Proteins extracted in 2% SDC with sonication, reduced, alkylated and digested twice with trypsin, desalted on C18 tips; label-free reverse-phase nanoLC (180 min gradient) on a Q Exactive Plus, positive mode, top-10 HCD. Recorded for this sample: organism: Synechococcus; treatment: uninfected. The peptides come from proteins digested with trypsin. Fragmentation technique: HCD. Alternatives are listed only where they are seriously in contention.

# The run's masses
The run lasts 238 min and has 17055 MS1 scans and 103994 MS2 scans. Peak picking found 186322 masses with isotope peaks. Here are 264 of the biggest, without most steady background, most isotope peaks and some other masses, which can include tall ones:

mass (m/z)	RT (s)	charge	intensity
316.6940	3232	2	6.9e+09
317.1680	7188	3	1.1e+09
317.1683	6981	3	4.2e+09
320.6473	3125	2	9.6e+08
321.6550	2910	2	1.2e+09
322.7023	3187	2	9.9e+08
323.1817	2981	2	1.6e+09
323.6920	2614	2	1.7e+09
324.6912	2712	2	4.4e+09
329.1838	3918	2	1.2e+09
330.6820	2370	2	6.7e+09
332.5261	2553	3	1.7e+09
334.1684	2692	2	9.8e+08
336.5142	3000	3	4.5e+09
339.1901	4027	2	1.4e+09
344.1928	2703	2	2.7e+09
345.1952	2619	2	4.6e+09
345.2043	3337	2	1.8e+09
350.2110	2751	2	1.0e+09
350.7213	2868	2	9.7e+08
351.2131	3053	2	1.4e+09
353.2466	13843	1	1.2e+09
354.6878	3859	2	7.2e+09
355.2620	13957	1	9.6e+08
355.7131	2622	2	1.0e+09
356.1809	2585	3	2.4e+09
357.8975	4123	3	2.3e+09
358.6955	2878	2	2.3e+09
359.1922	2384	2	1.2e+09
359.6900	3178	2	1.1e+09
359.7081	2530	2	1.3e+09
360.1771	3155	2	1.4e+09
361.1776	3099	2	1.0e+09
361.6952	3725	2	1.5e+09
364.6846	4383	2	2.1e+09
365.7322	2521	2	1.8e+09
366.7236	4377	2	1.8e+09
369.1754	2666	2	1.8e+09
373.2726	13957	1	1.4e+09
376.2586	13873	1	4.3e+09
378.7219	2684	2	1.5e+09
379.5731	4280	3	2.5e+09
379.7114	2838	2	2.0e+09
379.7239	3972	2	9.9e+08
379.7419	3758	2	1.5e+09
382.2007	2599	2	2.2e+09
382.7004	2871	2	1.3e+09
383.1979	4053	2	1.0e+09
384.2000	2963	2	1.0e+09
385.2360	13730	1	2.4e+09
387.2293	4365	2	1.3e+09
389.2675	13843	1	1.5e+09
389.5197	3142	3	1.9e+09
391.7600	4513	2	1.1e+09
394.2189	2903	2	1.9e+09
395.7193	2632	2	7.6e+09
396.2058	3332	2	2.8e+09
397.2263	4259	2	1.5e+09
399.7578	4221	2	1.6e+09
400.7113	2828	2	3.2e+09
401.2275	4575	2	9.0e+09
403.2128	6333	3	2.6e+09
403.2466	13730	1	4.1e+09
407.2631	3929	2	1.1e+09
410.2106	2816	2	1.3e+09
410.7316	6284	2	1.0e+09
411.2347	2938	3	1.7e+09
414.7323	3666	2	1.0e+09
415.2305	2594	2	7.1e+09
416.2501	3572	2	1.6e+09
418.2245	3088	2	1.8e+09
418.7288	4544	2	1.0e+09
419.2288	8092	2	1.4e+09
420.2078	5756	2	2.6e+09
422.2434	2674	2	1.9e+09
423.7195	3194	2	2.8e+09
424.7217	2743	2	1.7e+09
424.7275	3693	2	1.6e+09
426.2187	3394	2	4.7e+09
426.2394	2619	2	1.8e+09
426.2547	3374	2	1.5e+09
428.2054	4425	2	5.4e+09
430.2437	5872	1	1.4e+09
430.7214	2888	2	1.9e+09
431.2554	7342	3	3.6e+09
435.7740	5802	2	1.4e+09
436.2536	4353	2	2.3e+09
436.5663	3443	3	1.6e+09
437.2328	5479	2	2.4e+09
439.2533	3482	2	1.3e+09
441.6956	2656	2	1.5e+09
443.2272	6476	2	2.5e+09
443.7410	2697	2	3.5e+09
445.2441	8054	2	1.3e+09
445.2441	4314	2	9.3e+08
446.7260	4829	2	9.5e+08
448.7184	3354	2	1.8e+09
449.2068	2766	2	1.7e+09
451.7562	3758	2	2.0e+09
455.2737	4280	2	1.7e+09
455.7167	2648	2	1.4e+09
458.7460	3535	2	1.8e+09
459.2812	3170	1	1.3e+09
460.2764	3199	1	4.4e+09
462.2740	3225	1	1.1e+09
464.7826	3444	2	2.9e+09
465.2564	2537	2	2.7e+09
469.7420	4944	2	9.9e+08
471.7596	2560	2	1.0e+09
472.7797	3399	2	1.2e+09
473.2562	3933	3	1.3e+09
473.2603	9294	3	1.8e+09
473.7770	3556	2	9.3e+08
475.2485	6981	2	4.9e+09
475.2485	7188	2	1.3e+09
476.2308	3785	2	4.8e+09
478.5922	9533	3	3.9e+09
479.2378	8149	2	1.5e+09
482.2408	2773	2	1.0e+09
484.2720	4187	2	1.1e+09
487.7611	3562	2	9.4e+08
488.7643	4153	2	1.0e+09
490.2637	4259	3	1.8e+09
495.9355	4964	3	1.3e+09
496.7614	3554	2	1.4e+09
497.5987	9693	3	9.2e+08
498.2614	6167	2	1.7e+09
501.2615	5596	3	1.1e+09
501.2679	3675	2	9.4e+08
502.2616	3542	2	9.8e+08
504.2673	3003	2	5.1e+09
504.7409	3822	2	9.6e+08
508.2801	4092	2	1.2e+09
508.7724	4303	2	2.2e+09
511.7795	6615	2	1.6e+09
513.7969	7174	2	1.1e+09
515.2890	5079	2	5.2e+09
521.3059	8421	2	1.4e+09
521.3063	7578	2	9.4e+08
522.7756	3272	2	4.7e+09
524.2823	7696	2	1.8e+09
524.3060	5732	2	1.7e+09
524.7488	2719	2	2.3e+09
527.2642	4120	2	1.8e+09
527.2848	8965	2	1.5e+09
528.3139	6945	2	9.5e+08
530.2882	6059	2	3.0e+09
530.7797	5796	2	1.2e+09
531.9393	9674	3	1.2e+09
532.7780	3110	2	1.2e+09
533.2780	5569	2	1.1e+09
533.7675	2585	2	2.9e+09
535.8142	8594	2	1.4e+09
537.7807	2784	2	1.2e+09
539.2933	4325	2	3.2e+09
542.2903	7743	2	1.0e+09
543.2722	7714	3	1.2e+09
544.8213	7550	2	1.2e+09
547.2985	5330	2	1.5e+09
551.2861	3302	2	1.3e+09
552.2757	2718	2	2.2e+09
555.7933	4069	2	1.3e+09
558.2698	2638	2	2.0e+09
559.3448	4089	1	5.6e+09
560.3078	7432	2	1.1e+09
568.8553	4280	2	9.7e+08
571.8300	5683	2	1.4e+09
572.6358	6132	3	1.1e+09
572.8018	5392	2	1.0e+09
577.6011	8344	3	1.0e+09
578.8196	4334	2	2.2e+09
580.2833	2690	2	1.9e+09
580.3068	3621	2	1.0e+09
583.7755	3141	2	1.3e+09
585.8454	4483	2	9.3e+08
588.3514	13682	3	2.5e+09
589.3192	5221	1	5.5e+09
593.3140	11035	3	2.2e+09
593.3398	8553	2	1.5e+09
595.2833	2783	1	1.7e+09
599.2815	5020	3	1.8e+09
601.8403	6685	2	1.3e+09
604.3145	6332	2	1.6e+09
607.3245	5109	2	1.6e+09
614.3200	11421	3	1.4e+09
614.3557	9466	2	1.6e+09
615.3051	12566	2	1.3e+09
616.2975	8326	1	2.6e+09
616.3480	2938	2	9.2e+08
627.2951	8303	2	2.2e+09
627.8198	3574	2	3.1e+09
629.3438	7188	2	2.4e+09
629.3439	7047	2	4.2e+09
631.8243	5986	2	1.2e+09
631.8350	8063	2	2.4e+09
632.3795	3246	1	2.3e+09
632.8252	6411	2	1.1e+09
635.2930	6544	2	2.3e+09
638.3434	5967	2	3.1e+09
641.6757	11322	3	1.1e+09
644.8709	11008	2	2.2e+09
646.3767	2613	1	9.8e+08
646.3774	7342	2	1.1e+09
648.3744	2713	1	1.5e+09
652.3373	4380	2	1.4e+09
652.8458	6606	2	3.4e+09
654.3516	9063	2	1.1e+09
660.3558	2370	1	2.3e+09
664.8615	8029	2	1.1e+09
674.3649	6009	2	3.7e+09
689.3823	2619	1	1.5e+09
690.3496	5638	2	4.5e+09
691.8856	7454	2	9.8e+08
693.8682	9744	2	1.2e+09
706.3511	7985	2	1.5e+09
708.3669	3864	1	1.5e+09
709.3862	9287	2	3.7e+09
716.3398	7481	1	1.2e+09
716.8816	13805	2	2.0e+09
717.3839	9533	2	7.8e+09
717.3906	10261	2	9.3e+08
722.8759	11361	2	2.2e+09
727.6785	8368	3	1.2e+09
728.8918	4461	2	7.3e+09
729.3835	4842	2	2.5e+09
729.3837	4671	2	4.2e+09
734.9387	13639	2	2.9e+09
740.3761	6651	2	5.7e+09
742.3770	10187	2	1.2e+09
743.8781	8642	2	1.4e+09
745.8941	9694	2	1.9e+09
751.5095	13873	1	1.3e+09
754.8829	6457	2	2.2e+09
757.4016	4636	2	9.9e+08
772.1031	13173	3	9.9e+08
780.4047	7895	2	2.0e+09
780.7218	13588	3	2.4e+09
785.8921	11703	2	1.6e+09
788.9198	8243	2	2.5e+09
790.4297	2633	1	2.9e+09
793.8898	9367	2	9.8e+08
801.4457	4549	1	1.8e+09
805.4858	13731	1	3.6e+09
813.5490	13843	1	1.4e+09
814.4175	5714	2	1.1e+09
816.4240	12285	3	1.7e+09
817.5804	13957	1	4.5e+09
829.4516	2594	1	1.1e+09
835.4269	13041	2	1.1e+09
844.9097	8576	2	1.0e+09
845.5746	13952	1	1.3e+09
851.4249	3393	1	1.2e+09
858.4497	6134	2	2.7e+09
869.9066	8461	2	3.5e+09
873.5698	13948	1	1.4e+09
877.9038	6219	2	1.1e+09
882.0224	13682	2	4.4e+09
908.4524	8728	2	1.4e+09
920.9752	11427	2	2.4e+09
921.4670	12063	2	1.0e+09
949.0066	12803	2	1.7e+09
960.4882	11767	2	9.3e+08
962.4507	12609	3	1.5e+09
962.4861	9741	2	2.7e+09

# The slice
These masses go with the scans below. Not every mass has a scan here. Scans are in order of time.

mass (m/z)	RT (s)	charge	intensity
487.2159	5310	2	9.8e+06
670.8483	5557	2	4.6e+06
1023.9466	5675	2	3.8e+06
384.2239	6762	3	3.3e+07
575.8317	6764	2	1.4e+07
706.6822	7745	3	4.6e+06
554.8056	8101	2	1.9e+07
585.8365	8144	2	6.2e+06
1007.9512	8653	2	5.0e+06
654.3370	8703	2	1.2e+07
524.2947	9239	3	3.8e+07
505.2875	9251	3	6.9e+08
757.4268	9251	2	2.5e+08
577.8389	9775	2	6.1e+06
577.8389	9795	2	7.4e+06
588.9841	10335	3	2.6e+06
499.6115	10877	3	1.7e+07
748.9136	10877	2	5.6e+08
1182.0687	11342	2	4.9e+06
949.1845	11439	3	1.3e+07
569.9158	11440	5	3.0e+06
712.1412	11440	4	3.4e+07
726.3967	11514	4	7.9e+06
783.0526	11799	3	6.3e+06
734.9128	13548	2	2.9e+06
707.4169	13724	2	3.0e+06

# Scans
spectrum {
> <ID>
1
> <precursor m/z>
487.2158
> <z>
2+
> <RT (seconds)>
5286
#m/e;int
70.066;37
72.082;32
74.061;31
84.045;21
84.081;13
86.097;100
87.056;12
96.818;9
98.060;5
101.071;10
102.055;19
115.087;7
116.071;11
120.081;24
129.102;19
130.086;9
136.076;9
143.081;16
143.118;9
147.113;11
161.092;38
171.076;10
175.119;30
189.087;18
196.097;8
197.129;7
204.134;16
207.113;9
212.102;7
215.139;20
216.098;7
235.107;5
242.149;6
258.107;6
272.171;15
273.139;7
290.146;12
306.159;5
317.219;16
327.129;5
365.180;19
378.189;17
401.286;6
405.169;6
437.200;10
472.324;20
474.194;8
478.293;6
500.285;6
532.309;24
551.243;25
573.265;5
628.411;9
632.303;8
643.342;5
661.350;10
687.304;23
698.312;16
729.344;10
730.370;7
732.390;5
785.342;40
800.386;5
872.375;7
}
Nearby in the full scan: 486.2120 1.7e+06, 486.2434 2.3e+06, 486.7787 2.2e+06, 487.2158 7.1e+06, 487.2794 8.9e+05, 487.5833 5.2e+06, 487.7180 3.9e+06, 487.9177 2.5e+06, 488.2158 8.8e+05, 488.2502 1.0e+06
Ranking:
#1 TSSFNMMR | 99%
Ions assigned:
175.119 y(1) +R
306.159 y(2) +M
437.200 y(3) +M
551.243 y(4) +N
698.312 y(5) +F
785.342 y(6) +S
872.375 y(7) +S
189.087 b(2) +TS
171.076 b(2)-18
258.107 b(3)-18
74.061 a(1)
161.092 a(2)
87.056 N immonium
120.081 F immonium

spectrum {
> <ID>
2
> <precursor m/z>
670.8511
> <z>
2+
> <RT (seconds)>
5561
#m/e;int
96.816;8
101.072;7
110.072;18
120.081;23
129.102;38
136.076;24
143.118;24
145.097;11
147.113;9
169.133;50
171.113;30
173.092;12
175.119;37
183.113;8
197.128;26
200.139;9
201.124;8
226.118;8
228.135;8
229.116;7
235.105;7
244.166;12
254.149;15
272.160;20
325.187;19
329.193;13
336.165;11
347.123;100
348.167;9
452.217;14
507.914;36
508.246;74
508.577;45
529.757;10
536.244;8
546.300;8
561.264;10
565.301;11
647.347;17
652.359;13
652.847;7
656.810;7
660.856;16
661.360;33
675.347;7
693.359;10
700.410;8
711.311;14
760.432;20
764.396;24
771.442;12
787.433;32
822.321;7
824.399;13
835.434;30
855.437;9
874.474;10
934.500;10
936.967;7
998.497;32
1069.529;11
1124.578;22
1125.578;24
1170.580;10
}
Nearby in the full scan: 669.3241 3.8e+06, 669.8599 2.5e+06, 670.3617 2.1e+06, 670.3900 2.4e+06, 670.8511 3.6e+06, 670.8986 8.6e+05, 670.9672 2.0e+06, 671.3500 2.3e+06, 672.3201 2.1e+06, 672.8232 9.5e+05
Ranking:
#1 VATAYAAQLGTM(ox)K | 90%
Ions assigned:
147.113 y(1) +K
452.217 y(4) +GTM(ox)
565.301 y(5) +L
693.359 y(6) +Q
764.396 y(7) +A
835.434 y(8) +A
998.497 y(9) +Y
1069.529 y(10) +A
1170.580 y(11) +T
171.113 b(2) +VA
272.160 b(3) +T
129.102 y(1)-18
675.347 y(6)-18
934.500 y(9)-64
254.149 b(3)-18
325.187 b(4)-18
143.118 a(2)
244.166 a(3)
101.072 Q immonium
136.076 Y immonium

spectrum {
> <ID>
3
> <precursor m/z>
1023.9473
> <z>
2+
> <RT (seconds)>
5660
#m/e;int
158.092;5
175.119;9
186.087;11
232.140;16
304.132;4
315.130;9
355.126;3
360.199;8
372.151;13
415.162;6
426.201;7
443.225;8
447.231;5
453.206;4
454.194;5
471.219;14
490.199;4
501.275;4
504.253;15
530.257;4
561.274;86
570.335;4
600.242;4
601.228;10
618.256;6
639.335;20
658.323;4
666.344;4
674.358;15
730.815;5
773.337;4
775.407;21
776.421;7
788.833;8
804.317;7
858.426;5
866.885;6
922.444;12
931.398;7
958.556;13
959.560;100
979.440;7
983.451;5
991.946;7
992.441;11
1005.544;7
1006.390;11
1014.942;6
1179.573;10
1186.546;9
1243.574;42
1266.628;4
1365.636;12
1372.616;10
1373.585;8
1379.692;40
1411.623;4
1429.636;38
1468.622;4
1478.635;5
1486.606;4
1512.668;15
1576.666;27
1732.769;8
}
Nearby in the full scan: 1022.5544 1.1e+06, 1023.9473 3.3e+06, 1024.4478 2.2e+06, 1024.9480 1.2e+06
Ranking:
#1 NAEGVM(ox)GEGYTM(ox)TIGGSQGR | 99%
Ions assigned:
175.119 y(1) +R
232.140 y(2) +G
360.199 y(3) +Q
447.231 y(4) +S
504.253 y(5) +G
561.274 y(6) +G
674.358 y(7) +I
775.407 y(8) +T
922.444 y(9) +M(ox)
1186.546 y(11) +YT
1243.574 y(12) +G
1372.616 y(13) +E
1429.636 y(14) +G
1576.666 y(15) +M(ox)
788.833 y(15)(2+)
1732.769 y(17) +GV
866.885 y(17)(2+)
931.398 y(18)(2+) +E
186.087 b(2) +NA
315.130 b(3) +E
372.151 b(4) +G
471.219 b(5) +V
618.256 b(6) +M(ox)
804.317 b(8) +GE
1486.606 b(14)
1179.573 y(12)-64
1365.636 y(14)-64
1411.623 y(14)-18
1512.668 y(15)-64
355.126 b(4)-17
453.206 b(5)-18
454.194 b(5)-17
600.242 b(6)-18
601.228 b(6)-17
1006.390 b(10)-18
158.092 a(2)
443.225 a(5)
991.946 prec-64(2+)
1014.942 prec-18(2+)
304.132 int(GVM(ox))
992.441 prec-64(2+) M+1

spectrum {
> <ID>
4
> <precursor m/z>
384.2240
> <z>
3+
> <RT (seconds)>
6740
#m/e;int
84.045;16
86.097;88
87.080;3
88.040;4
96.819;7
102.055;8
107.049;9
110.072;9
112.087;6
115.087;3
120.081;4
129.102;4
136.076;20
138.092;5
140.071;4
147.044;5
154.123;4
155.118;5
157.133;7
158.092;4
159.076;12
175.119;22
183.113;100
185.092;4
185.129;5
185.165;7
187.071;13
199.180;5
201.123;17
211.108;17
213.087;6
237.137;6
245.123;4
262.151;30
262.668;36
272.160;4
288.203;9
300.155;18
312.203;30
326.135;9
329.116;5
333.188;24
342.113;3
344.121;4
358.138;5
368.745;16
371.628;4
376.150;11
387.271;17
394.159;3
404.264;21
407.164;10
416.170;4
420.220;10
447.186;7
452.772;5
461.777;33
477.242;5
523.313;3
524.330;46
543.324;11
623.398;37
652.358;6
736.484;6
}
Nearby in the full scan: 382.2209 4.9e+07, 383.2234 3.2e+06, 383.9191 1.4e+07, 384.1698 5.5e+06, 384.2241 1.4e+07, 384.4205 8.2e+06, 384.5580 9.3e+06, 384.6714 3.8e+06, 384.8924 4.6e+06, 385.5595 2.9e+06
Ranking:
#1 EVDAIVHVIR | 99%
Ions assigned:
175.119 y(1) +R
288.203 y(2) +I
387.271 y(3) +V
524.330 y(4) +H
262.668 y(4)(2+)
623.398 y(5) +V
312.203 y(5)(2+)
736.484 y(6) +I
368.745 y(6)(2+)
404.264 y(7)(2+) +A
461.777 y(8)(2+) +D
158.092 y(1)-17
452.772 y(8)-18(2+)
211.108 b(2)-18
326.135 b(3)-18
102.055 a(1)
201.123 a(2)
157.133 int(AI-28)
159.076 int(DA-28)
185.129 int(AI)
187.071 int(DA)
237.137 int(VH)
300.155 int(DAI)
84.045 E-18 immonium
86.097 L/I immonium
88.040 D immonium
110.072 H immonium
112.087 R-17 immonium

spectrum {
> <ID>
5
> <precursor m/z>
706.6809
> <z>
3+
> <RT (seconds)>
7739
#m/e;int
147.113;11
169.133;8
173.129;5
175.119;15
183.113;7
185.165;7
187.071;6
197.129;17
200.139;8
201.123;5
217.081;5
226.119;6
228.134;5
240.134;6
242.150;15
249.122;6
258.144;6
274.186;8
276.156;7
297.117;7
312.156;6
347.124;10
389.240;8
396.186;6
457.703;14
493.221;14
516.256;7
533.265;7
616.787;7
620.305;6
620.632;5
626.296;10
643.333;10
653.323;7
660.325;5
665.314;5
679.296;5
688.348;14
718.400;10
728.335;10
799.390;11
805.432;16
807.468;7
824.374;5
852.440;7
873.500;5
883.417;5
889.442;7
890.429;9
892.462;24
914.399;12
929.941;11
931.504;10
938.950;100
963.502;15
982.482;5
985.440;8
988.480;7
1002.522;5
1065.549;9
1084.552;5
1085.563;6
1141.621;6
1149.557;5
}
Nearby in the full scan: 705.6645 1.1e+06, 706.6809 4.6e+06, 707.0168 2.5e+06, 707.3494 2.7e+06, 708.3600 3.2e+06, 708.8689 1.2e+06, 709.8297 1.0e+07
Ranking:
#1 AAVPFRDPDGEASSSEILEK | 99%
Ions assigned:
147.113 y(1) +K
276.156 y(2) +E
389.240 y(3) +L
718.400 y(6) +SEI
805.432 y(7) +S
892.462 y(8) +S
963.502 y(9) +A
1149.557 y(11) +GE
890.429 y(16)(2+)
938.950 y(17)(2+) +P
988.480 y(18)(2+) +V
242.150 b(3) +AAV
258.144 y(2)-18
929.941 y(17)-18(2+)
516.256 int(PFRD)
728.335 int(PFRDPD)

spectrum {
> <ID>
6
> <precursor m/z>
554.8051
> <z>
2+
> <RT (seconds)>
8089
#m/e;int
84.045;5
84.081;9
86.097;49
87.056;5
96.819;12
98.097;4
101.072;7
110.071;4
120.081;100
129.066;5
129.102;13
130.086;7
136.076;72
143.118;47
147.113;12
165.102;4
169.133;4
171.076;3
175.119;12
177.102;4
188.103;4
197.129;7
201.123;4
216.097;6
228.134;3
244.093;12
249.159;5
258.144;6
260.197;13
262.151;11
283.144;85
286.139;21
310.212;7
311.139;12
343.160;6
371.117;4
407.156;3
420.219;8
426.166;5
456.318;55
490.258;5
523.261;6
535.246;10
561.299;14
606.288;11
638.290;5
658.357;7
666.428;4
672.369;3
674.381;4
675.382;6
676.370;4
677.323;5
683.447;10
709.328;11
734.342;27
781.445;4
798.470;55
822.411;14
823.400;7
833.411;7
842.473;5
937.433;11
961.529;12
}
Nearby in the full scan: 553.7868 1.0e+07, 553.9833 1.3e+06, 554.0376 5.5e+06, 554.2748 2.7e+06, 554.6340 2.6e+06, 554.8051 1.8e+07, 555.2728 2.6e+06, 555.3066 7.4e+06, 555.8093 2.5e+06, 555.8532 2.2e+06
Ranking:
#1 FYDQVPVLK | 99%
Ions assigned:
147.113 y(1) +K
260.197 y(2) +L
456.318 y(4) +PV
683.447 y(6) +QV
798.470 y(7) +D
961.529 y(8) +Y
311.139 b(2) +FY
426.166 b(3) +D
129.102 y(1)-18
130.086 y(1)-17
781.445 y(7)-17
283.144 a(2)
169.133 int(VP-28)
197.129 int(VP)
216.097 int(DQ-28)
228.134 int(QV)
244.093 int(DQ)
310.212 int(PVL)
343.160 int(DQV)
407.156 int(YDQ)
84.045 Q-17 immonium
84.081 K-17 immonium
86.097 L/I immonium
101.072 Q immonium
120.081 F immonium
136.076 Y immonium

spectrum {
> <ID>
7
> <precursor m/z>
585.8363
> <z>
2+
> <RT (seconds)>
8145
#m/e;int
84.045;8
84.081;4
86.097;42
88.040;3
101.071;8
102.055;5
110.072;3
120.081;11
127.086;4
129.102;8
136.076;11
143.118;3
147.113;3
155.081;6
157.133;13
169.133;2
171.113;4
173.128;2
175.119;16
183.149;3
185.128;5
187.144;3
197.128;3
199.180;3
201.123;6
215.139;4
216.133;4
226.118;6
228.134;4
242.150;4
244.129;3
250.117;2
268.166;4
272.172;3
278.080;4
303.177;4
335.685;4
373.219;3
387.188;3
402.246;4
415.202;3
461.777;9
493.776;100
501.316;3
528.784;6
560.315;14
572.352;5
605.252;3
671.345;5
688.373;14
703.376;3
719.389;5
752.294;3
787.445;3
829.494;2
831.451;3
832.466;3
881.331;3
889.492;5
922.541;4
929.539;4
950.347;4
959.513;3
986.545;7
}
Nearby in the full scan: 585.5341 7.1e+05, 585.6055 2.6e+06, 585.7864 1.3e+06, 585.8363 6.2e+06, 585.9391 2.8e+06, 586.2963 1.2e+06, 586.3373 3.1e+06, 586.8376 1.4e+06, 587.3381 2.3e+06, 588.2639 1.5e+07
Ranking:
#1 ALPGLM(ox)AVVQR | 99%
Ions assigned:
175.119 y(1) +R
303.177 y(2) +Q
402.246 y(3) +V
501.316 y(4) +V
572.352 y(5) +A
719.389 y(6) +M(ox)
832.466 y(7) +L
889.492 y(8) +G
986.545 y(9) +P
493.776 y(9)(2+)
185.128 b(2) +AL
922.541 y(9)-64
461.777 y(9)-64(2+)
157.133 a(2)
127.086 int(PG-28)
143.118 int(GL-28)
155.081 int(PG)
171.113 int(GL)
228.134 int(VQ)
268.166 int(LPG)
415.202 int(PGLM(ox))
84.045 Q-17 immonium
86.097 L/I immonium
101.071 Q immonium

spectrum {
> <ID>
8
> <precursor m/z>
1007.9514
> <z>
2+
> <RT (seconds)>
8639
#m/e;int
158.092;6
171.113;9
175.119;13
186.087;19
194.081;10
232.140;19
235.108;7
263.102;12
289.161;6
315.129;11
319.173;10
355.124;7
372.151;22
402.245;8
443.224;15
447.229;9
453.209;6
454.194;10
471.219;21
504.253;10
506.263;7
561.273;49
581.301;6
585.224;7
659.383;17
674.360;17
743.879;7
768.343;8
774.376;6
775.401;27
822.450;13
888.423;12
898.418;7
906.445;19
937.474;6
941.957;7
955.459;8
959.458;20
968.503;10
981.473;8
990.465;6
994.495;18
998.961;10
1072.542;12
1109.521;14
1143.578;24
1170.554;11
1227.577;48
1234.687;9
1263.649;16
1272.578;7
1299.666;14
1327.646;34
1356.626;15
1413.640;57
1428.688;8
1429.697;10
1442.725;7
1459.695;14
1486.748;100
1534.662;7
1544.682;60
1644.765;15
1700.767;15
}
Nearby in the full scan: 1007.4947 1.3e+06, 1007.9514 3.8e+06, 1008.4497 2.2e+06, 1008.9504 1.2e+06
Compared with scan 3, the neutral mass is about 31.99 Da lighter. Recurring here: that scan's b(5), y(1), y(2), y(4), y(5), y(6), y(7) and y(8). Shifted by that mass: that scan's y(15) to 1544.682, y(17) to 1700.767.
Ranking:
#1 NAEGVMGEGYTMTIGGSQGR | 99%
Ions assigned:
175.119 y(1) +R
232.140 y(2) +G
447.229 y(4) +SQ
504.253 y(5) +G
561.273 y(6) +G
674.360 y(7) +I
775.401 y(8) +T
906.445 y(9) +M
1170.554 y(11) +YT
1227.577 y(12) +G
1356.626 y(13) +E
1413.640 y(14) +G
1544.682 y(15) +M
1700.767 y(17) +GV
186.087 b(2) +NA
315.129 b(3) +E
372.151 b(4) +G
471.219 b(5) +V
990.465 y(10)-17
355.124 b(4)-17
453.209 b(5)-18
454.194 b(5)-17
158.092 a(2)
443.224 a(5)
171.113 int(IG)
Probable co-eluting peptide: AGQTNLTPQFM(ox)QVYVSGR/2 at m/z 1007.00, with y(3) 319.173, y(5) 581.301, y(8) 955.459, y(11) 1327.646, y(12) 1428.688

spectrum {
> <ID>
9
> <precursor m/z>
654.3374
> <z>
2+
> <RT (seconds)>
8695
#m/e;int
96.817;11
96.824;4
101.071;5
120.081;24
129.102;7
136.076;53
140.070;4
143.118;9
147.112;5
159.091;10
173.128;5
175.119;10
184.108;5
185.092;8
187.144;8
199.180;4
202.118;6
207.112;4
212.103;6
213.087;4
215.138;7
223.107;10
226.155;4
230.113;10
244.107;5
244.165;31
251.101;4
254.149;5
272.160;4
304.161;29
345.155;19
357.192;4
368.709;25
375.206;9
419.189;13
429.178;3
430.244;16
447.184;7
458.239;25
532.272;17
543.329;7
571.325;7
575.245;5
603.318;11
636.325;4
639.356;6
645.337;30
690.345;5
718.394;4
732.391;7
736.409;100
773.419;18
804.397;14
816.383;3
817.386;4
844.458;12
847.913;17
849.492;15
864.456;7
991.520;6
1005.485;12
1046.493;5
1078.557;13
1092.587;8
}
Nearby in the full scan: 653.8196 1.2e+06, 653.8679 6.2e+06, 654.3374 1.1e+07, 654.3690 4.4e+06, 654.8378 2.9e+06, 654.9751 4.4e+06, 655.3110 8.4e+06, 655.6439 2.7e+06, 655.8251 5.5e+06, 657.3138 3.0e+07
Ranking:
#1 QTSFAGIEVMPK | 99%
Ions assigned:
147.112 y(1) +K
244.165 y(2) +P
375.206 y(3) +M
603.318 y(5) +EV
773.419 y(7) +GI
844.458 y(8) +A
991.520 y(9) +F
1078.557 y(10) +S
230.113 b(2) +QT
129.102 y(1)-18
226.155 y(2)-18
357.192 y(3)-18
212.103 b(2)-18
213.087 b(2)-17
447.184 b(4)-17
575.245 b(6)-17
816.383 b(8)-18
1046.493 b(10)-18
101.071 a(1)
202.118 a(2)
645.337 prec-18(2+)
120.081 F immonium

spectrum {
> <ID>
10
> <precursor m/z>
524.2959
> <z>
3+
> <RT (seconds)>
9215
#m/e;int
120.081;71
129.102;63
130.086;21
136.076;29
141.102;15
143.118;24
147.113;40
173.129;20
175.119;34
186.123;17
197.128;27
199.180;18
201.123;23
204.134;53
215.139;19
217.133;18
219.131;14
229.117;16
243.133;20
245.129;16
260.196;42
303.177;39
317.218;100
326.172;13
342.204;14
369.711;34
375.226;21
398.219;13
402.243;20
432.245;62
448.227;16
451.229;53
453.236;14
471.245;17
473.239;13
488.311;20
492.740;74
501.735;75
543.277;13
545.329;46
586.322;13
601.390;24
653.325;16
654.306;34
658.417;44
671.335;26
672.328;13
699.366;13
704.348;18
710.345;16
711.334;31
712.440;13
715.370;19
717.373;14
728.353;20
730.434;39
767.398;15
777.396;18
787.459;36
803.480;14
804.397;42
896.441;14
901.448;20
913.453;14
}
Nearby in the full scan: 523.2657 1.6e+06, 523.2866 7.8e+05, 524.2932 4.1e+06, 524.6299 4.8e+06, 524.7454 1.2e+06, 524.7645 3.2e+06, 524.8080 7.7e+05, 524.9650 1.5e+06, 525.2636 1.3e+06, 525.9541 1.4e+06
Ranking:
#1 QIKDEGIELID(cam)LK | 30%
#2 (cam)-QIKDEGIELIDLK | 20%
#3 QIK(cam)DEGIELIDLK | 10%
#4 QIKDE(cam)GIELIDLK | 5%
Ions assigned, assuming the first:
147.113 y(1) +K
260.196 y(2) +L
432.245 y(3) +D(cam)
545.329 y(4) +I
658.417 y(5) +L
787.459 y(6) +E
671.335 b(6)
913.453 b(8) +IE
129.102 y(1)-18
130.086 y(1)-17
653.325 b(6)-18
654.306 b(6)-17
767.398 b(7)-17
896.441 b(8)-17
448.227 b(8)-18(2+)

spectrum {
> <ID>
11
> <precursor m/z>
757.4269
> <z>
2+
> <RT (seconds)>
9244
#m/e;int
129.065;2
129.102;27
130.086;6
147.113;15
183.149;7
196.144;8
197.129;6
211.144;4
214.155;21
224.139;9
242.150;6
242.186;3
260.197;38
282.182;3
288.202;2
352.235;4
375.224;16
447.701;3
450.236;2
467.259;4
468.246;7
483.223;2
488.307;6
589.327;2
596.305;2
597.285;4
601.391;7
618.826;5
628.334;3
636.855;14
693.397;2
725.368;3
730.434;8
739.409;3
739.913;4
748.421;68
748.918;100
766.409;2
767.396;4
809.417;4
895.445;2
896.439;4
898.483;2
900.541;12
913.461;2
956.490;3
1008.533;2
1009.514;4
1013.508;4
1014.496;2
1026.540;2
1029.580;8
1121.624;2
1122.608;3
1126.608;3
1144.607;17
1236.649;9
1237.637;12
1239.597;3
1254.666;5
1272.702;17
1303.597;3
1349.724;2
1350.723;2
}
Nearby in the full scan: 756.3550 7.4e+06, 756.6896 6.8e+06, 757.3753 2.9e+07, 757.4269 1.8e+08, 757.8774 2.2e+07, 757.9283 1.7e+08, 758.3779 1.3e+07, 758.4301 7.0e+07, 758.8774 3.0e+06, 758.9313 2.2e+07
Ranking:
#1 QIKDEGIELIDLK | 99%
Ions assigned:
147.113 y(1) +K
260.197 y(2) +L
375.224 y(3) +D
488.307 y(4) +I
601.391 y(5) +L
730.434 y(6) +E
900.541 y(8) +GI
1029.580 y(9) +E
1144.607 y(10) +D
1272.702 y(11) +K
636.855 y(11)(2+)
693.397 y(12)(2+) +I
242.150 b(2) +QI
913.461 b(8)
1026.540 b(9) +L
1254.666 b(11) +ID
129.102 y(1)-18
130.086 y(1)-17
242.186 y(2)-18
1126.608 y(10)-18
224.139 b(2)-18
352.235 b(3)-18
467.259 b(4)-18
468.246 b(4)-17
596.305 b(5)-18
597.285 b(5)-17
766.409 b(7)-18
767.396 b(7)-17
895.445 b(8)-18
896.439 b(8)-17
1008.533 b(9)-18
1009.514 b(9)-17
1121.624 b(10)-18
1122.608 b(10)-17
1236.649 b(11)-18
1237.637 b(11)-17
618.826 b(11)-18(2+)
1349.724 b(12)-18
1350.723 b(12)-17
214.155 a(2)
748.421 prec-18(2+)
748.918 prec-17(2+)

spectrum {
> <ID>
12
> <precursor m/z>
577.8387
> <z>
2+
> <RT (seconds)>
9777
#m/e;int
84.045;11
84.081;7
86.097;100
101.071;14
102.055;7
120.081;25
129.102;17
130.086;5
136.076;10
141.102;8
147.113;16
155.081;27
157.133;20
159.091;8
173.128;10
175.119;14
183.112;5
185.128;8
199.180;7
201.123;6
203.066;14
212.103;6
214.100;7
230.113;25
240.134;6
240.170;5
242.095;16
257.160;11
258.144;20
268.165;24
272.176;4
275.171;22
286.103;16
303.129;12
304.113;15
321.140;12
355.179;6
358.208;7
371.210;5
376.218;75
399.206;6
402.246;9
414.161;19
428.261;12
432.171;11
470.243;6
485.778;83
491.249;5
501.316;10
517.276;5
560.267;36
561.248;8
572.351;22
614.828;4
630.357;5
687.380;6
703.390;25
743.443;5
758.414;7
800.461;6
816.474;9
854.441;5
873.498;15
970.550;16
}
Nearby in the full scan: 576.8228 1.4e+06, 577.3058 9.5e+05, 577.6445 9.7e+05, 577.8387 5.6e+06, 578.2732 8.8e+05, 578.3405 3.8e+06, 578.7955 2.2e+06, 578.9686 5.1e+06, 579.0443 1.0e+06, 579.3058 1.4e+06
Against scan 7, the neutral mass is about 16.00 Da lighter. Recurring here: that scan's b(2), y(1), y(3), y(4) and y(5). Moved by the same mass, divided by the ion's charge: that scan's y(6) to 703.390, y(7) to 816.474, y(8) to 873.498, y(9) to 970.550, y(9)(2+) to 485.778.
Ranking:
#1 ALPGLMAVVQR | 99%
Ions assigned:
175.119 y(1) +R
402.246 y(3) +VQ
501.316 y(4) +V
572.351 y(5) +A
703.390 y(6) +M
816.474 y(7) +L
873.498 y(8) +G
970.550 y(9) +P
485.778 y(9)(2+)
185.128 b(2) +AL
157.133 a(2)
268.165 int(LPG)
399.206 int(PGLM)
470.243 int(PGLMA)
84.045 Q-17 immonium
86.097 L/I immonium
101.071 Q immonium

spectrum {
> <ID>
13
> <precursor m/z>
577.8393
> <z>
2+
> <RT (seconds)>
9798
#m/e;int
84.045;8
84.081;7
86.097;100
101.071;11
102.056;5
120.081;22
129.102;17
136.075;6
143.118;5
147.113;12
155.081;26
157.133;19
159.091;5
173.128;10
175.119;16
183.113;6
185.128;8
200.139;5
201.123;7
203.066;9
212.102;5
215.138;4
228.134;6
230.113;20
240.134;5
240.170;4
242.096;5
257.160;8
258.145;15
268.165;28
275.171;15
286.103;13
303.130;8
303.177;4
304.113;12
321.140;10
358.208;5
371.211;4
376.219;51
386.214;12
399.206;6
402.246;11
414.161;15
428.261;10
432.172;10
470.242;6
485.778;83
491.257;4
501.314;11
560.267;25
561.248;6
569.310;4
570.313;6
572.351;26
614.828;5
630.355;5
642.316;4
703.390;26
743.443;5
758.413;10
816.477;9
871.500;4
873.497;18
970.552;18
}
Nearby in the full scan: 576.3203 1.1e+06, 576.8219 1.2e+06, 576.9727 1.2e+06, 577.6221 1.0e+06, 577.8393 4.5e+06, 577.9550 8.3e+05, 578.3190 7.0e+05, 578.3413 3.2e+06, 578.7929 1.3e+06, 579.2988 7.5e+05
The same precursor as scan 12 and at about the same time. Shared peaks include scan 12's y(3), y(4), y(5), y(6), y(7), y(8), y(9) and y(9)(2+).
Ranking:
#1 ALPGLMAVVQR | 99%
Ions assigned:
175.119 y(1) +R
303.177 y(2) +Q
402.246 y(3) +V
501.314 y(4) +V
572.351 y(5) +A
703.390 y(6) +M
816.477 y(7) +L
873.497 y(8) +G
970.552 y(9) +P
485.778 y(9)(2+)
185.128 b(2) +AL
157.133 a(2)
155.081 int(PG)
200.139 int(VQ-28)
228.134 int(VQ)
268.165 int(LPG)
399.206 int(PGLM)
470.242 int(PGLMA)
569.310 int(PGLMAV)
84.045 Q-17 immonium
86.097 L/I immonium
101.071 Q immonium

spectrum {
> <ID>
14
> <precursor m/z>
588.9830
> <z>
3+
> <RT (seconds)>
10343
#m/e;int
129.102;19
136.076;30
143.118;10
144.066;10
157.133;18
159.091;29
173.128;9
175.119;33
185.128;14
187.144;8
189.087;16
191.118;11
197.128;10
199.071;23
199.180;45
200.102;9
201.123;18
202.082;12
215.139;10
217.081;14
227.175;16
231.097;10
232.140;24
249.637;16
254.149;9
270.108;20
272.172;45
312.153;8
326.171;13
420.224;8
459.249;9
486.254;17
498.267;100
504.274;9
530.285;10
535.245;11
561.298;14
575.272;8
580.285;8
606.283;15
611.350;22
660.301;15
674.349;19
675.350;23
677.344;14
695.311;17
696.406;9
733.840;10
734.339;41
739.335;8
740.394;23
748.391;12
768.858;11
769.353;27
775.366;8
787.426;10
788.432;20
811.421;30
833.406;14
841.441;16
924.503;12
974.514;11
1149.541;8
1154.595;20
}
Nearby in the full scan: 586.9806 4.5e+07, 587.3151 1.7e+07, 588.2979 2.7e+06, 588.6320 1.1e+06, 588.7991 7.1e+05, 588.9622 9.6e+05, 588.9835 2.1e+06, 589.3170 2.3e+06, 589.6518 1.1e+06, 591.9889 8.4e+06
Ranking:
#1 KEDLPIDLTEIPEPR | 99%
Ions assigned:
175.119 y(1) +R
272.172 y(2) +P
498.267 y(4) +PE
249.637 y(4)(2+)
611.350 y(5) +I
740.394 y(6) +E
841.441 y(7) +T
486.254 b(4)
811.421 b(7) +PID
924.503 b(8) +L
1154.595 b(10) +TE
504.274 b(9)-18(2+)
674.349 b(12)-17(2+)
326.171 int(DLP)

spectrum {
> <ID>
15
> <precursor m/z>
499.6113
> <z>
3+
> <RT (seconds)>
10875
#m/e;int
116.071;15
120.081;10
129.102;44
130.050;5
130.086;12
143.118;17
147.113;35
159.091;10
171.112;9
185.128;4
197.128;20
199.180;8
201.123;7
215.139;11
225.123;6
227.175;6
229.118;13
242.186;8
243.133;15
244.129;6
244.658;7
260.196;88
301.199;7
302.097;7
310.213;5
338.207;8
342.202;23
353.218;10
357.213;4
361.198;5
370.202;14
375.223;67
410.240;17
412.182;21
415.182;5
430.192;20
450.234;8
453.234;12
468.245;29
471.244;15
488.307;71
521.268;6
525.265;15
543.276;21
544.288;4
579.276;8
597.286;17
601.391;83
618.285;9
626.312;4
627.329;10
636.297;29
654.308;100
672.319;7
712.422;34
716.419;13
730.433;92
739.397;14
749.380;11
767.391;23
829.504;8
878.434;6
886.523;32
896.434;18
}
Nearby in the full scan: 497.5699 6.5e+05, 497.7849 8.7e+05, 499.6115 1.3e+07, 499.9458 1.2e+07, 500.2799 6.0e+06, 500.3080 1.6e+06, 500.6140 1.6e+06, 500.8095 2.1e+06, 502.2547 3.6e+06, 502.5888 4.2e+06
Against scan 11, the neutral mass is about 17.03 Da lighter. Recurring here: scan 11's y(1), y(2), y(3), y(4), y(5) and y(6). Shifted by that mass: scan 11's b(2) to 225.123, b(8) to 896.434.
Ranking:
#1 (pyro)-QIKDEGIELIDLK | 99%
Ions assigned:
147.113 y(1) +K
260.196 y(2) +L
375.223 y(3) +D
488.307 y(4) +I
244.658 y(4)(2+)
601.391 y(5) +L
301.199 y(5)(2+)
730.433 y(6) +E
225.123 b(2) +(pyro)-QI
353.218 b(3) +K
468.245 b(4) +D
597.286 b(5) +E
654.308 b(6) +G
767.391 b(7) +I
896.434 b(8) +E
129.102 y(1)-18
130.086 y(1)-17
242.186 y(2)-18
357.213 y(3)-18
712.422 y(6)-18
450.234 b(4)-18
579.276 b(5)-18
636.297 b(6)-18
749.380 b(7)-18
197.128 a(2)
626.312 a(6)
739.397 a(7)
143.118 int(GI-28)
171.112 int(GI)
199.180 int(LI-28)
201.123 int(ID-28)
215.139 int(IE-28)
227.175 int(LI)
229.118 int(ID)
243.133 int(IE)
244.129 int(KD)
302.097 int(DEG)
342.202 int(LID)
415.182 int(DEGI)
430.192 int(KDEG)
471.244 int(ELID)

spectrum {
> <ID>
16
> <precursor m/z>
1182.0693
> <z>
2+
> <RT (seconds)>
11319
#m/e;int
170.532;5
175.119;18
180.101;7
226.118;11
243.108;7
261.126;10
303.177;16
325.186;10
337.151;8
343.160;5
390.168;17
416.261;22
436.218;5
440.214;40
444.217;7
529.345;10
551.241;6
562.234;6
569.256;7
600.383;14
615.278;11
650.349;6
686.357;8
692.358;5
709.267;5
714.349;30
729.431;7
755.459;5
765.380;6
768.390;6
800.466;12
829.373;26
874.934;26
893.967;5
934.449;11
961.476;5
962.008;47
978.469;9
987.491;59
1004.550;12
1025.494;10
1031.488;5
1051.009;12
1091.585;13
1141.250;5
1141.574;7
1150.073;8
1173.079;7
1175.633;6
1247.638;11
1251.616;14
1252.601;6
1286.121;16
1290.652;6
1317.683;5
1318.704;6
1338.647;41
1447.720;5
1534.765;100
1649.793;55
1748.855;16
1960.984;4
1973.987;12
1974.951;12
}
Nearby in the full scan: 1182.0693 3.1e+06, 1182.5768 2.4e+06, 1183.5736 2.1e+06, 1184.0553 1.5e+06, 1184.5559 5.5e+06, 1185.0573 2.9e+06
Ranking:
#1 LM(ox)EPQVDPVSC(cam)SGFAEAIIQR | 99%
Ions assigned:
175.119 y(1) +R
303.177 y(2) +Q
416.261 y(3) +I
529.345 y(4) +I
600.383 y(5) +A
729.431 y(6) +E
800.466 y(7) +A
1004.550 y(9) +GF
1091.585 y(10) +S
1251.616 y(11) +C(cam)
1338.647 y(12) +S
1534.765 y(14) +PV
1649.793 y(15) +D
1748.855 y(16) +V
874.934 y(16)(2+)
1973.987 y(18) +PQ
987.491 y(18)(2+)
261.126 b(2) +LM(ox)
390.168 b(3) +E
615.278 b(5) +PQ
714.349 b(6) +V
829.373 b(7) +D
1025.494 b(9) +PV
650.349 b(6)-64
765.380 b(7)-64
686.357 a(6)
1150.073 prec-64(2+)
226.118 int(PQ)
325.186 int(PQV)
343.160 int(QVD)
440.214 int(PQVD)

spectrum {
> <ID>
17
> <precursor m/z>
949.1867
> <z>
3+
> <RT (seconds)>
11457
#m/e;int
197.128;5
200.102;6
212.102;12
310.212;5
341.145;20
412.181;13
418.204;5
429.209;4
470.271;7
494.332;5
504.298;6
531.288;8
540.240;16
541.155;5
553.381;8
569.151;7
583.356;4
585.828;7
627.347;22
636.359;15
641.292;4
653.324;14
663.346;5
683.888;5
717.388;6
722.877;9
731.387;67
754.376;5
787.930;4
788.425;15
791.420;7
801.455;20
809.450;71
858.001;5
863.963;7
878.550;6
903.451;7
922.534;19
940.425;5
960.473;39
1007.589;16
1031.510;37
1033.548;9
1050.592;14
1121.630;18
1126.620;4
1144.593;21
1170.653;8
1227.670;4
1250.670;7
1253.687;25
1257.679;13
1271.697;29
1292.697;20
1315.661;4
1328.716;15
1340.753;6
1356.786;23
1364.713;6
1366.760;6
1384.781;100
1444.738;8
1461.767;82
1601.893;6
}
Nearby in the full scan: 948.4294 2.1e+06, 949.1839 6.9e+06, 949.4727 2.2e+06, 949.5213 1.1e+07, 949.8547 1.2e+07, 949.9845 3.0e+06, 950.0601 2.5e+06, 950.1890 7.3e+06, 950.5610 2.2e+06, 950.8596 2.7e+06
Ranking:
#1 GLLLRPVEEYTIPNEAQLPELSHVK | 99%
Ions assigned:
470.271 y(4)
583.356 y(5) +L
809.450 y(7) +PE
922.534 y(8) +L
1050.592 y(9) +Q
1121.630 y(10) +A
1250.670 y(11) +E
1364.713 y(12) +N
1461.767 y(13) +P
731.387 y(13)(2+)
787.930 y(14)(2+) +I
553.381 b(5)
878.550 b(8) +PVE
1007.589 b(9) +E
504.298 b(9)(2+)
1170.653 b(10) +Y
585.828 b(10)(2+)
1271.697 b(11) +T
636.359 b(11)(2+)
1384.781 b(12) +I
1444.738 y(13)-17
722.877 y(13)-17(2+)
1253.687 b(11)-18
627.347 b(11)-18(2+)
1366.760 b(12)-18
683.888 b(12)-18(2+)
1356.786 a(12)
197.128 int(PV)
200.102 int(AQ)
212.102 int(PN)
341.145 int(PNE)
412.181 int(PNEA)
540.240 int(PNEAQ)
653.324 int(PNEAQL)
663.346 int(PELSHV)

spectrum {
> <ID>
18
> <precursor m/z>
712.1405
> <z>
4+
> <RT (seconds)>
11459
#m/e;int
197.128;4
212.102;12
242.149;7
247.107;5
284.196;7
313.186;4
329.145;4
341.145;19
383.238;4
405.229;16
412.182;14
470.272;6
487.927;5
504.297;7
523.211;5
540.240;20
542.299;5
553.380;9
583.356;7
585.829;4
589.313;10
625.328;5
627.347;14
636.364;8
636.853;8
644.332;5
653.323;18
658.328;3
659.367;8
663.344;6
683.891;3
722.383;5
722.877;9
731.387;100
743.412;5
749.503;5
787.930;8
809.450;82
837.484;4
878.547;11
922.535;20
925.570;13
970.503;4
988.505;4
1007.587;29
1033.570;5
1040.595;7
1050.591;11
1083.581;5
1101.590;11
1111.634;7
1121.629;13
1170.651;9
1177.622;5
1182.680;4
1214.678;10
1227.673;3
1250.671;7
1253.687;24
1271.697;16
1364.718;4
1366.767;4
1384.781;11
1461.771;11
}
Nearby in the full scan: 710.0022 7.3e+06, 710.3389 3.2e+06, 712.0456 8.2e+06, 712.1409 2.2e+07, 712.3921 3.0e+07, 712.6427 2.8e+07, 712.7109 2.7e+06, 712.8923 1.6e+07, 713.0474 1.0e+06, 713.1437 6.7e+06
The same neutral mass as scan 17, at another charge and at about the same time. The peaks in common include scan 17's y(8), y(9), y(10), y(11), y(12), y(13), y(13)(2+) and y(14)(2+).
Ranking:
#1 GLLLRPVEEYTIPNEAQLPELSHVK | 99%
Ions assigned:
383.238 y(3) +HVK
470.272 y(4) +S
583.356 y(5) +L
809.450 y(7) +PE
405.229 y(7)(2+)
922.535 y(8) +L
1050.591 y(9) +Q
1121.629 y(10) +A
1250.671 y(11) +E
1364.718 y(12) +N
1461.771 y(13) +P
731.387 y(13)(2+)
487.927 y(13)(3+)
787.930 y(14)(2+) +I
284.196 b(3) +GLL
553.380 b(5) +LR
749.503 b(7) +PV
878.547 b(8) +E
1007.587 b(9) +E
504.297 b(9)(2+)
1170.651 b(10) +Y
585.829 b(10)(2+)
1271.697 b(11) +T
1384.781 b(12) +I
1033.570 y(9)-17
722.383 y(13)-18(2+)
722.877 y(13)-17(2+)
1253.687 b(11)-18
627.347 b(11)-18(2+)
1366.767 b(12)-18
683.891 b(12)-18(2+)
197.128 int(PV)
212.102 int(PN)
329.145 int(EAQ)
341.145 int(PNE)
412.182 int(PNEA)
540.240 int(PNEAQ)
653.323 int(PNEAQL)
663.344 int(PELSHV)
Probable co-eluting peptide: GLAAADPAIAALIEK/2 at m/z 712.41, with b(3) 242.149, b(4) 313.186, y(9) 925.570, y(10) 1040.595, y(11) 1111.634

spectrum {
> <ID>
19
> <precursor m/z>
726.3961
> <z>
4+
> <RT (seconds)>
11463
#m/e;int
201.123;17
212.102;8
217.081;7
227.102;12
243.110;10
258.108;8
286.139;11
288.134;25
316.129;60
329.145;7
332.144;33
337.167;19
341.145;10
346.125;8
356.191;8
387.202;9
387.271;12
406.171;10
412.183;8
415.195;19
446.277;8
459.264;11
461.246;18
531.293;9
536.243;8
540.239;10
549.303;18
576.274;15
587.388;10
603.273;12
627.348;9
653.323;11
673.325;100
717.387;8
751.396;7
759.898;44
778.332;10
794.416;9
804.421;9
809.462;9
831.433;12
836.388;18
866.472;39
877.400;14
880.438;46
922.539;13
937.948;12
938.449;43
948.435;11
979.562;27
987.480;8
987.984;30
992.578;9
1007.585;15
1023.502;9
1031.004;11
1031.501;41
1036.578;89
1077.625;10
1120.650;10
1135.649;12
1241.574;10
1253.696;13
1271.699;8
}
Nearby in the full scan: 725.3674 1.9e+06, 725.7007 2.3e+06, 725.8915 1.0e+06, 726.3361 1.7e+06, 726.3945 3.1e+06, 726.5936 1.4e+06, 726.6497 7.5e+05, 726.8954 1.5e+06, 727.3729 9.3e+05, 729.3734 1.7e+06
Ranking:
#1 GLLLRPVEEYTIPNEAQLPELSH(cam)VK | 30%
#2 GLLLRPVEEYTIPNEAQLPE(cam)LSHVK | 10%
Ions assigned, assuming the first:
866.472 y(7)
979.562 y(8) +L
759.898 y(13)(2+)
1007.585 b(9)
1271.699 b(11) +YT
1253.696 b(11)-18
627.348 b(11)-18(2+)

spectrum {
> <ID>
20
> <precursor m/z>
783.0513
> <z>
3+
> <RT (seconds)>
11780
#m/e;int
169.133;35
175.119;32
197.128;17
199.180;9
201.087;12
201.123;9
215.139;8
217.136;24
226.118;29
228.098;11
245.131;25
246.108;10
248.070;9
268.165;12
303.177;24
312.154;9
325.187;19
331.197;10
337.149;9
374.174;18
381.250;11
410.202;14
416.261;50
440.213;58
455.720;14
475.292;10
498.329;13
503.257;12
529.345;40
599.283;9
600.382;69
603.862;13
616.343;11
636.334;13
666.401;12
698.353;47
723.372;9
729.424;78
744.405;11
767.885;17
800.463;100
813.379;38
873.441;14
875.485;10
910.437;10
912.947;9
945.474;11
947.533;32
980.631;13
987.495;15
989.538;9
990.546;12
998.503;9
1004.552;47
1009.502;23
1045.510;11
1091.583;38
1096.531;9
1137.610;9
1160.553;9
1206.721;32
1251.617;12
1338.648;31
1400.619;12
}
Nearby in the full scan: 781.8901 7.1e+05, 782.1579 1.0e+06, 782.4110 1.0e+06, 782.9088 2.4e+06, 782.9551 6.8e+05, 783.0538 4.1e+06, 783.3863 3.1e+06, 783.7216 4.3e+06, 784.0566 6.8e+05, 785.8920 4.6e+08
Relative to scan 16, this peptide measures about 15.99 Da lighter. The peaks in common include scan 16's y(5), y(6), y(7), y(9), y(10), y(11), y(12) and y(18)(2+). Shifted by that mass: scan 16's b(2) to 245.131, b(3) to 374.174, b(5) to 599.283, b(6) to 698.353, b(7) to 813.379.
Ranking:
#1 LMEPQVDPVSC(cam)SGFAEAIIQR | 99%
Ions assigned:
175.119 y(1) +R
303.177 y(2) +Q
416.261 y(3) +I
529.345 y(4) +I
600.382 y(5) +A
729.424 y(6) +E
800.463 y(7) +A
947.533 y(8) +F
1004.552 y(9) +G
1091.583 y(10) +S
1251.617 y(11) +C(cam)
1338.648 y(12) +S
767.885 y(14)(2+) +PV
987.495 y(18)(2+)
245.131 b(2) +LM
374.174 b(3) +E
599.283 b(5) +PQ
698.353 b(6) +V
813.379 b(7) +D
910.437 b(8) +P
1009.502 b(9) +V
1096.531 b(10) +S
1400.619 b(13) +C(cam)SG
217.136 a(2)
169.133 int(PV-28)
197.128 int(PV)
201.087 int(AE)
226.118 int(PQ)
248.070 int(SC(cam))
312.154 int(VDP)
325.187 int(PQV)
440.213 int(PQVD)
636.334 int(PQVDPV)

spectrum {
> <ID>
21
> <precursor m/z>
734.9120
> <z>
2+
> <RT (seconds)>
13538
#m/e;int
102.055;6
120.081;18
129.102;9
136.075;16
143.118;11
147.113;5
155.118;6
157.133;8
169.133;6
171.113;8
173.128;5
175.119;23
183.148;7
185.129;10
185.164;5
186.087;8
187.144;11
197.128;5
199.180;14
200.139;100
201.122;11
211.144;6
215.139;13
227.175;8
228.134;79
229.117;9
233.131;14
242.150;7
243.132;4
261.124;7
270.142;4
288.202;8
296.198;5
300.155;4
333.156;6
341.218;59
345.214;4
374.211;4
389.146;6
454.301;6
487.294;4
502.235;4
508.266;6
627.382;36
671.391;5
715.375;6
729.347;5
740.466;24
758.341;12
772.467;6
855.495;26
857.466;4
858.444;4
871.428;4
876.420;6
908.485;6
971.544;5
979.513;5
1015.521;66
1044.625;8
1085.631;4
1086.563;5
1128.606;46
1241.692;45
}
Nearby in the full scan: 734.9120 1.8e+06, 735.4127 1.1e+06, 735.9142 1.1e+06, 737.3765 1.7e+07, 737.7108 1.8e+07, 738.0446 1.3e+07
Ranking:
#1 (cam)-GILLC(cam)DLPEILR | 70%
Ions assigned:
175.119 y(1) +R
288.202 y(2) +L
627.382 y(5) +PEI
740.466 y(6) +L
855.495 y(7) +D
1015.521 y(8) +C(cam)
508.266 y(8)(2+)
1128.606 y(9) +L
1241.692 y(10) +L
228.134 b(2) +(cam)-GI
341.218 b(3) +L
454.301 b(4) +L
200.139 a(2)
183.148 int(LP-28)
199.180 int(IL-28)
201.122 int(DL-28)
211.144 int(LP)
215.139 int(EI-28)
227.175 int(IL)
229.117 int(DL)
243.132 int(EI)
389.146 int(LC(cam)D)
502.235 int(LLC(cam)D)
102.055 E immonium

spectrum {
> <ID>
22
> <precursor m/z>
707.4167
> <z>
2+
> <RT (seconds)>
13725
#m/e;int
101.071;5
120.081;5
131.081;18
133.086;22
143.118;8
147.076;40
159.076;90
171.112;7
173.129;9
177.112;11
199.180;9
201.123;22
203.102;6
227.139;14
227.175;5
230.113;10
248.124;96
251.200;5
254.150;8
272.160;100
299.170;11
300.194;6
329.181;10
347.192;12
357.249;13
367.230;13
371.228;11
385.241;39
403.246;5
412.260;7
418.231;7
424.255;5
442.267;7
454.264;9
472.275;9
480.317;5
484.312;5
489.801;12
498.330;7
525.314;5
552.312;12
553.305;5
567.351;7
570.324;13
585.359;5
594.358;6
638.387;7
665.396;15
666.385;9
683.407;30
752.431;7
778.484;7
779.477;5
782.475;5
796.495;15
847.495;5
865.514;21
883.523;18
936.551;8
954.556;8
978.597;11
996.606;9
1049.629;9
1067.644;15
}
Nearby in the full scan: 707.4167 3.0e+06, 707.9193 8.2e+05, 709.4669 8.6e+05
Ranking:
#1 SALIGQLLSLAVTGA | 99%
Ions assigned:
147.076 y(2) +GA
248.124 y(3) +T
347.192 y(4) +V
418.231 y(5) +A
159.076 b(2) +SA
272.160 b(3) +L
385.241 b(4) +I
442.267 b(5) +G
570.324 b(6) +Q
683.407 b(7) +L
796.495 b(8) +L
883.523 b(9) +S
996.606 b(10) +L
1067.644 b(11) +A
230.113 y(3)-18
329.181 y(4)-18
954.556 y(10)-18
254.150 b(3)-18
367.230 b(4)-18
424.255 b(5)-18
552.312 b(6)-18
665.396 b(7)-18
666.385 b(7)-17
778.484 b(8)-18
865.514 b(9)-18
978.597 b(10)-18
1049.629 b(11)-18
131.081 a(2)
357.249 a(4)
143.118 int(IG-28)
171.112 int(IG)
173.129 int(LS-28)
199.180 int(LI-28)
201.123 int(LS)
227.175 int(LI)
299.170 int(IGQ)
371.228 int(SLAV)
101.071 Q immonium

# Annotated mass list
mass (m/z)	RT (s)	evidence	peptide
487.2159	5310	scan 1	TSSFNMMR
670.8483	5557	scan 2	VATAYAAQLGTM(ox)K
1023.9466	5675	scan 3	NAEGVM(ox)GEGYTM(ox)TIGGSQGR
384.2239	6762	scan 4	EVDAIVHVIR
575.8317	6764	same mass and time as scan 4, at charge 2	EVDAIVHVIR
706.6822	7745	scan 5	AAVPFRDPDGEASSSEILEK
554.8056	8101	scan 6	FYDQVPVLK
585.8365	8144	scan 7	ALPGLM(ox)AVVQR
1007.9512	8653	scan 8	NAEGVMGEGYTMTIGGSQGR
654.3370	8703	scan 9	QTSFAGIEVMPK
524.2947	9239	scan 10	QIKDEGIELID(cam)LK (only a guess)
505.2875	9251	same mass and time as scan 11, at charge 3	QIKDEGIELIDLK
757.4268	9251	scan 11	QIKDEGIELIDLK
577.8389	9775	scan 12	ALPGLMAVVQR
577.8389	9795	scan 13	ALPGLMAVVQR
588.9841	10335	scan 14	KEDLPIDLTEIPEPR
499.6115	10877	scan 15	(pyro)-QIKDEGIELIDLK
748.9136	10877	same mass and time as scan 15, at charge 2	(pyro)-QIKDEGIELIDLK
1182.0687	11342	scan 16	LM(ox)EPQVDPVSC(cam)SGFAEAIIQR
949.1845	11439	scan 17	GLLLRPVEEYTIPNEAQLPELSHVK
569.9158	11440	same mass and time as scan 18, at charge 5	GLLLRPVEEYTIPNEAQLPELSHVK
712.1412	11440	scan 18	GLLLRPVEEYTIPNEAQLPELSHVK
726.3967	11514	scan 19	GLLLRPVEEYTIPNEAQLPELSH(cam)VK (only a guess)
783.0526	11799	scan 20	LMEPQVDPVSC(cam)SGFAEAIIQR
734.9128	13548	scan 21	(cam)-GILLC(cam)DLPEILR (uncertain)
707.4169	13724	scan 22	SALIGQLLSLAVTGA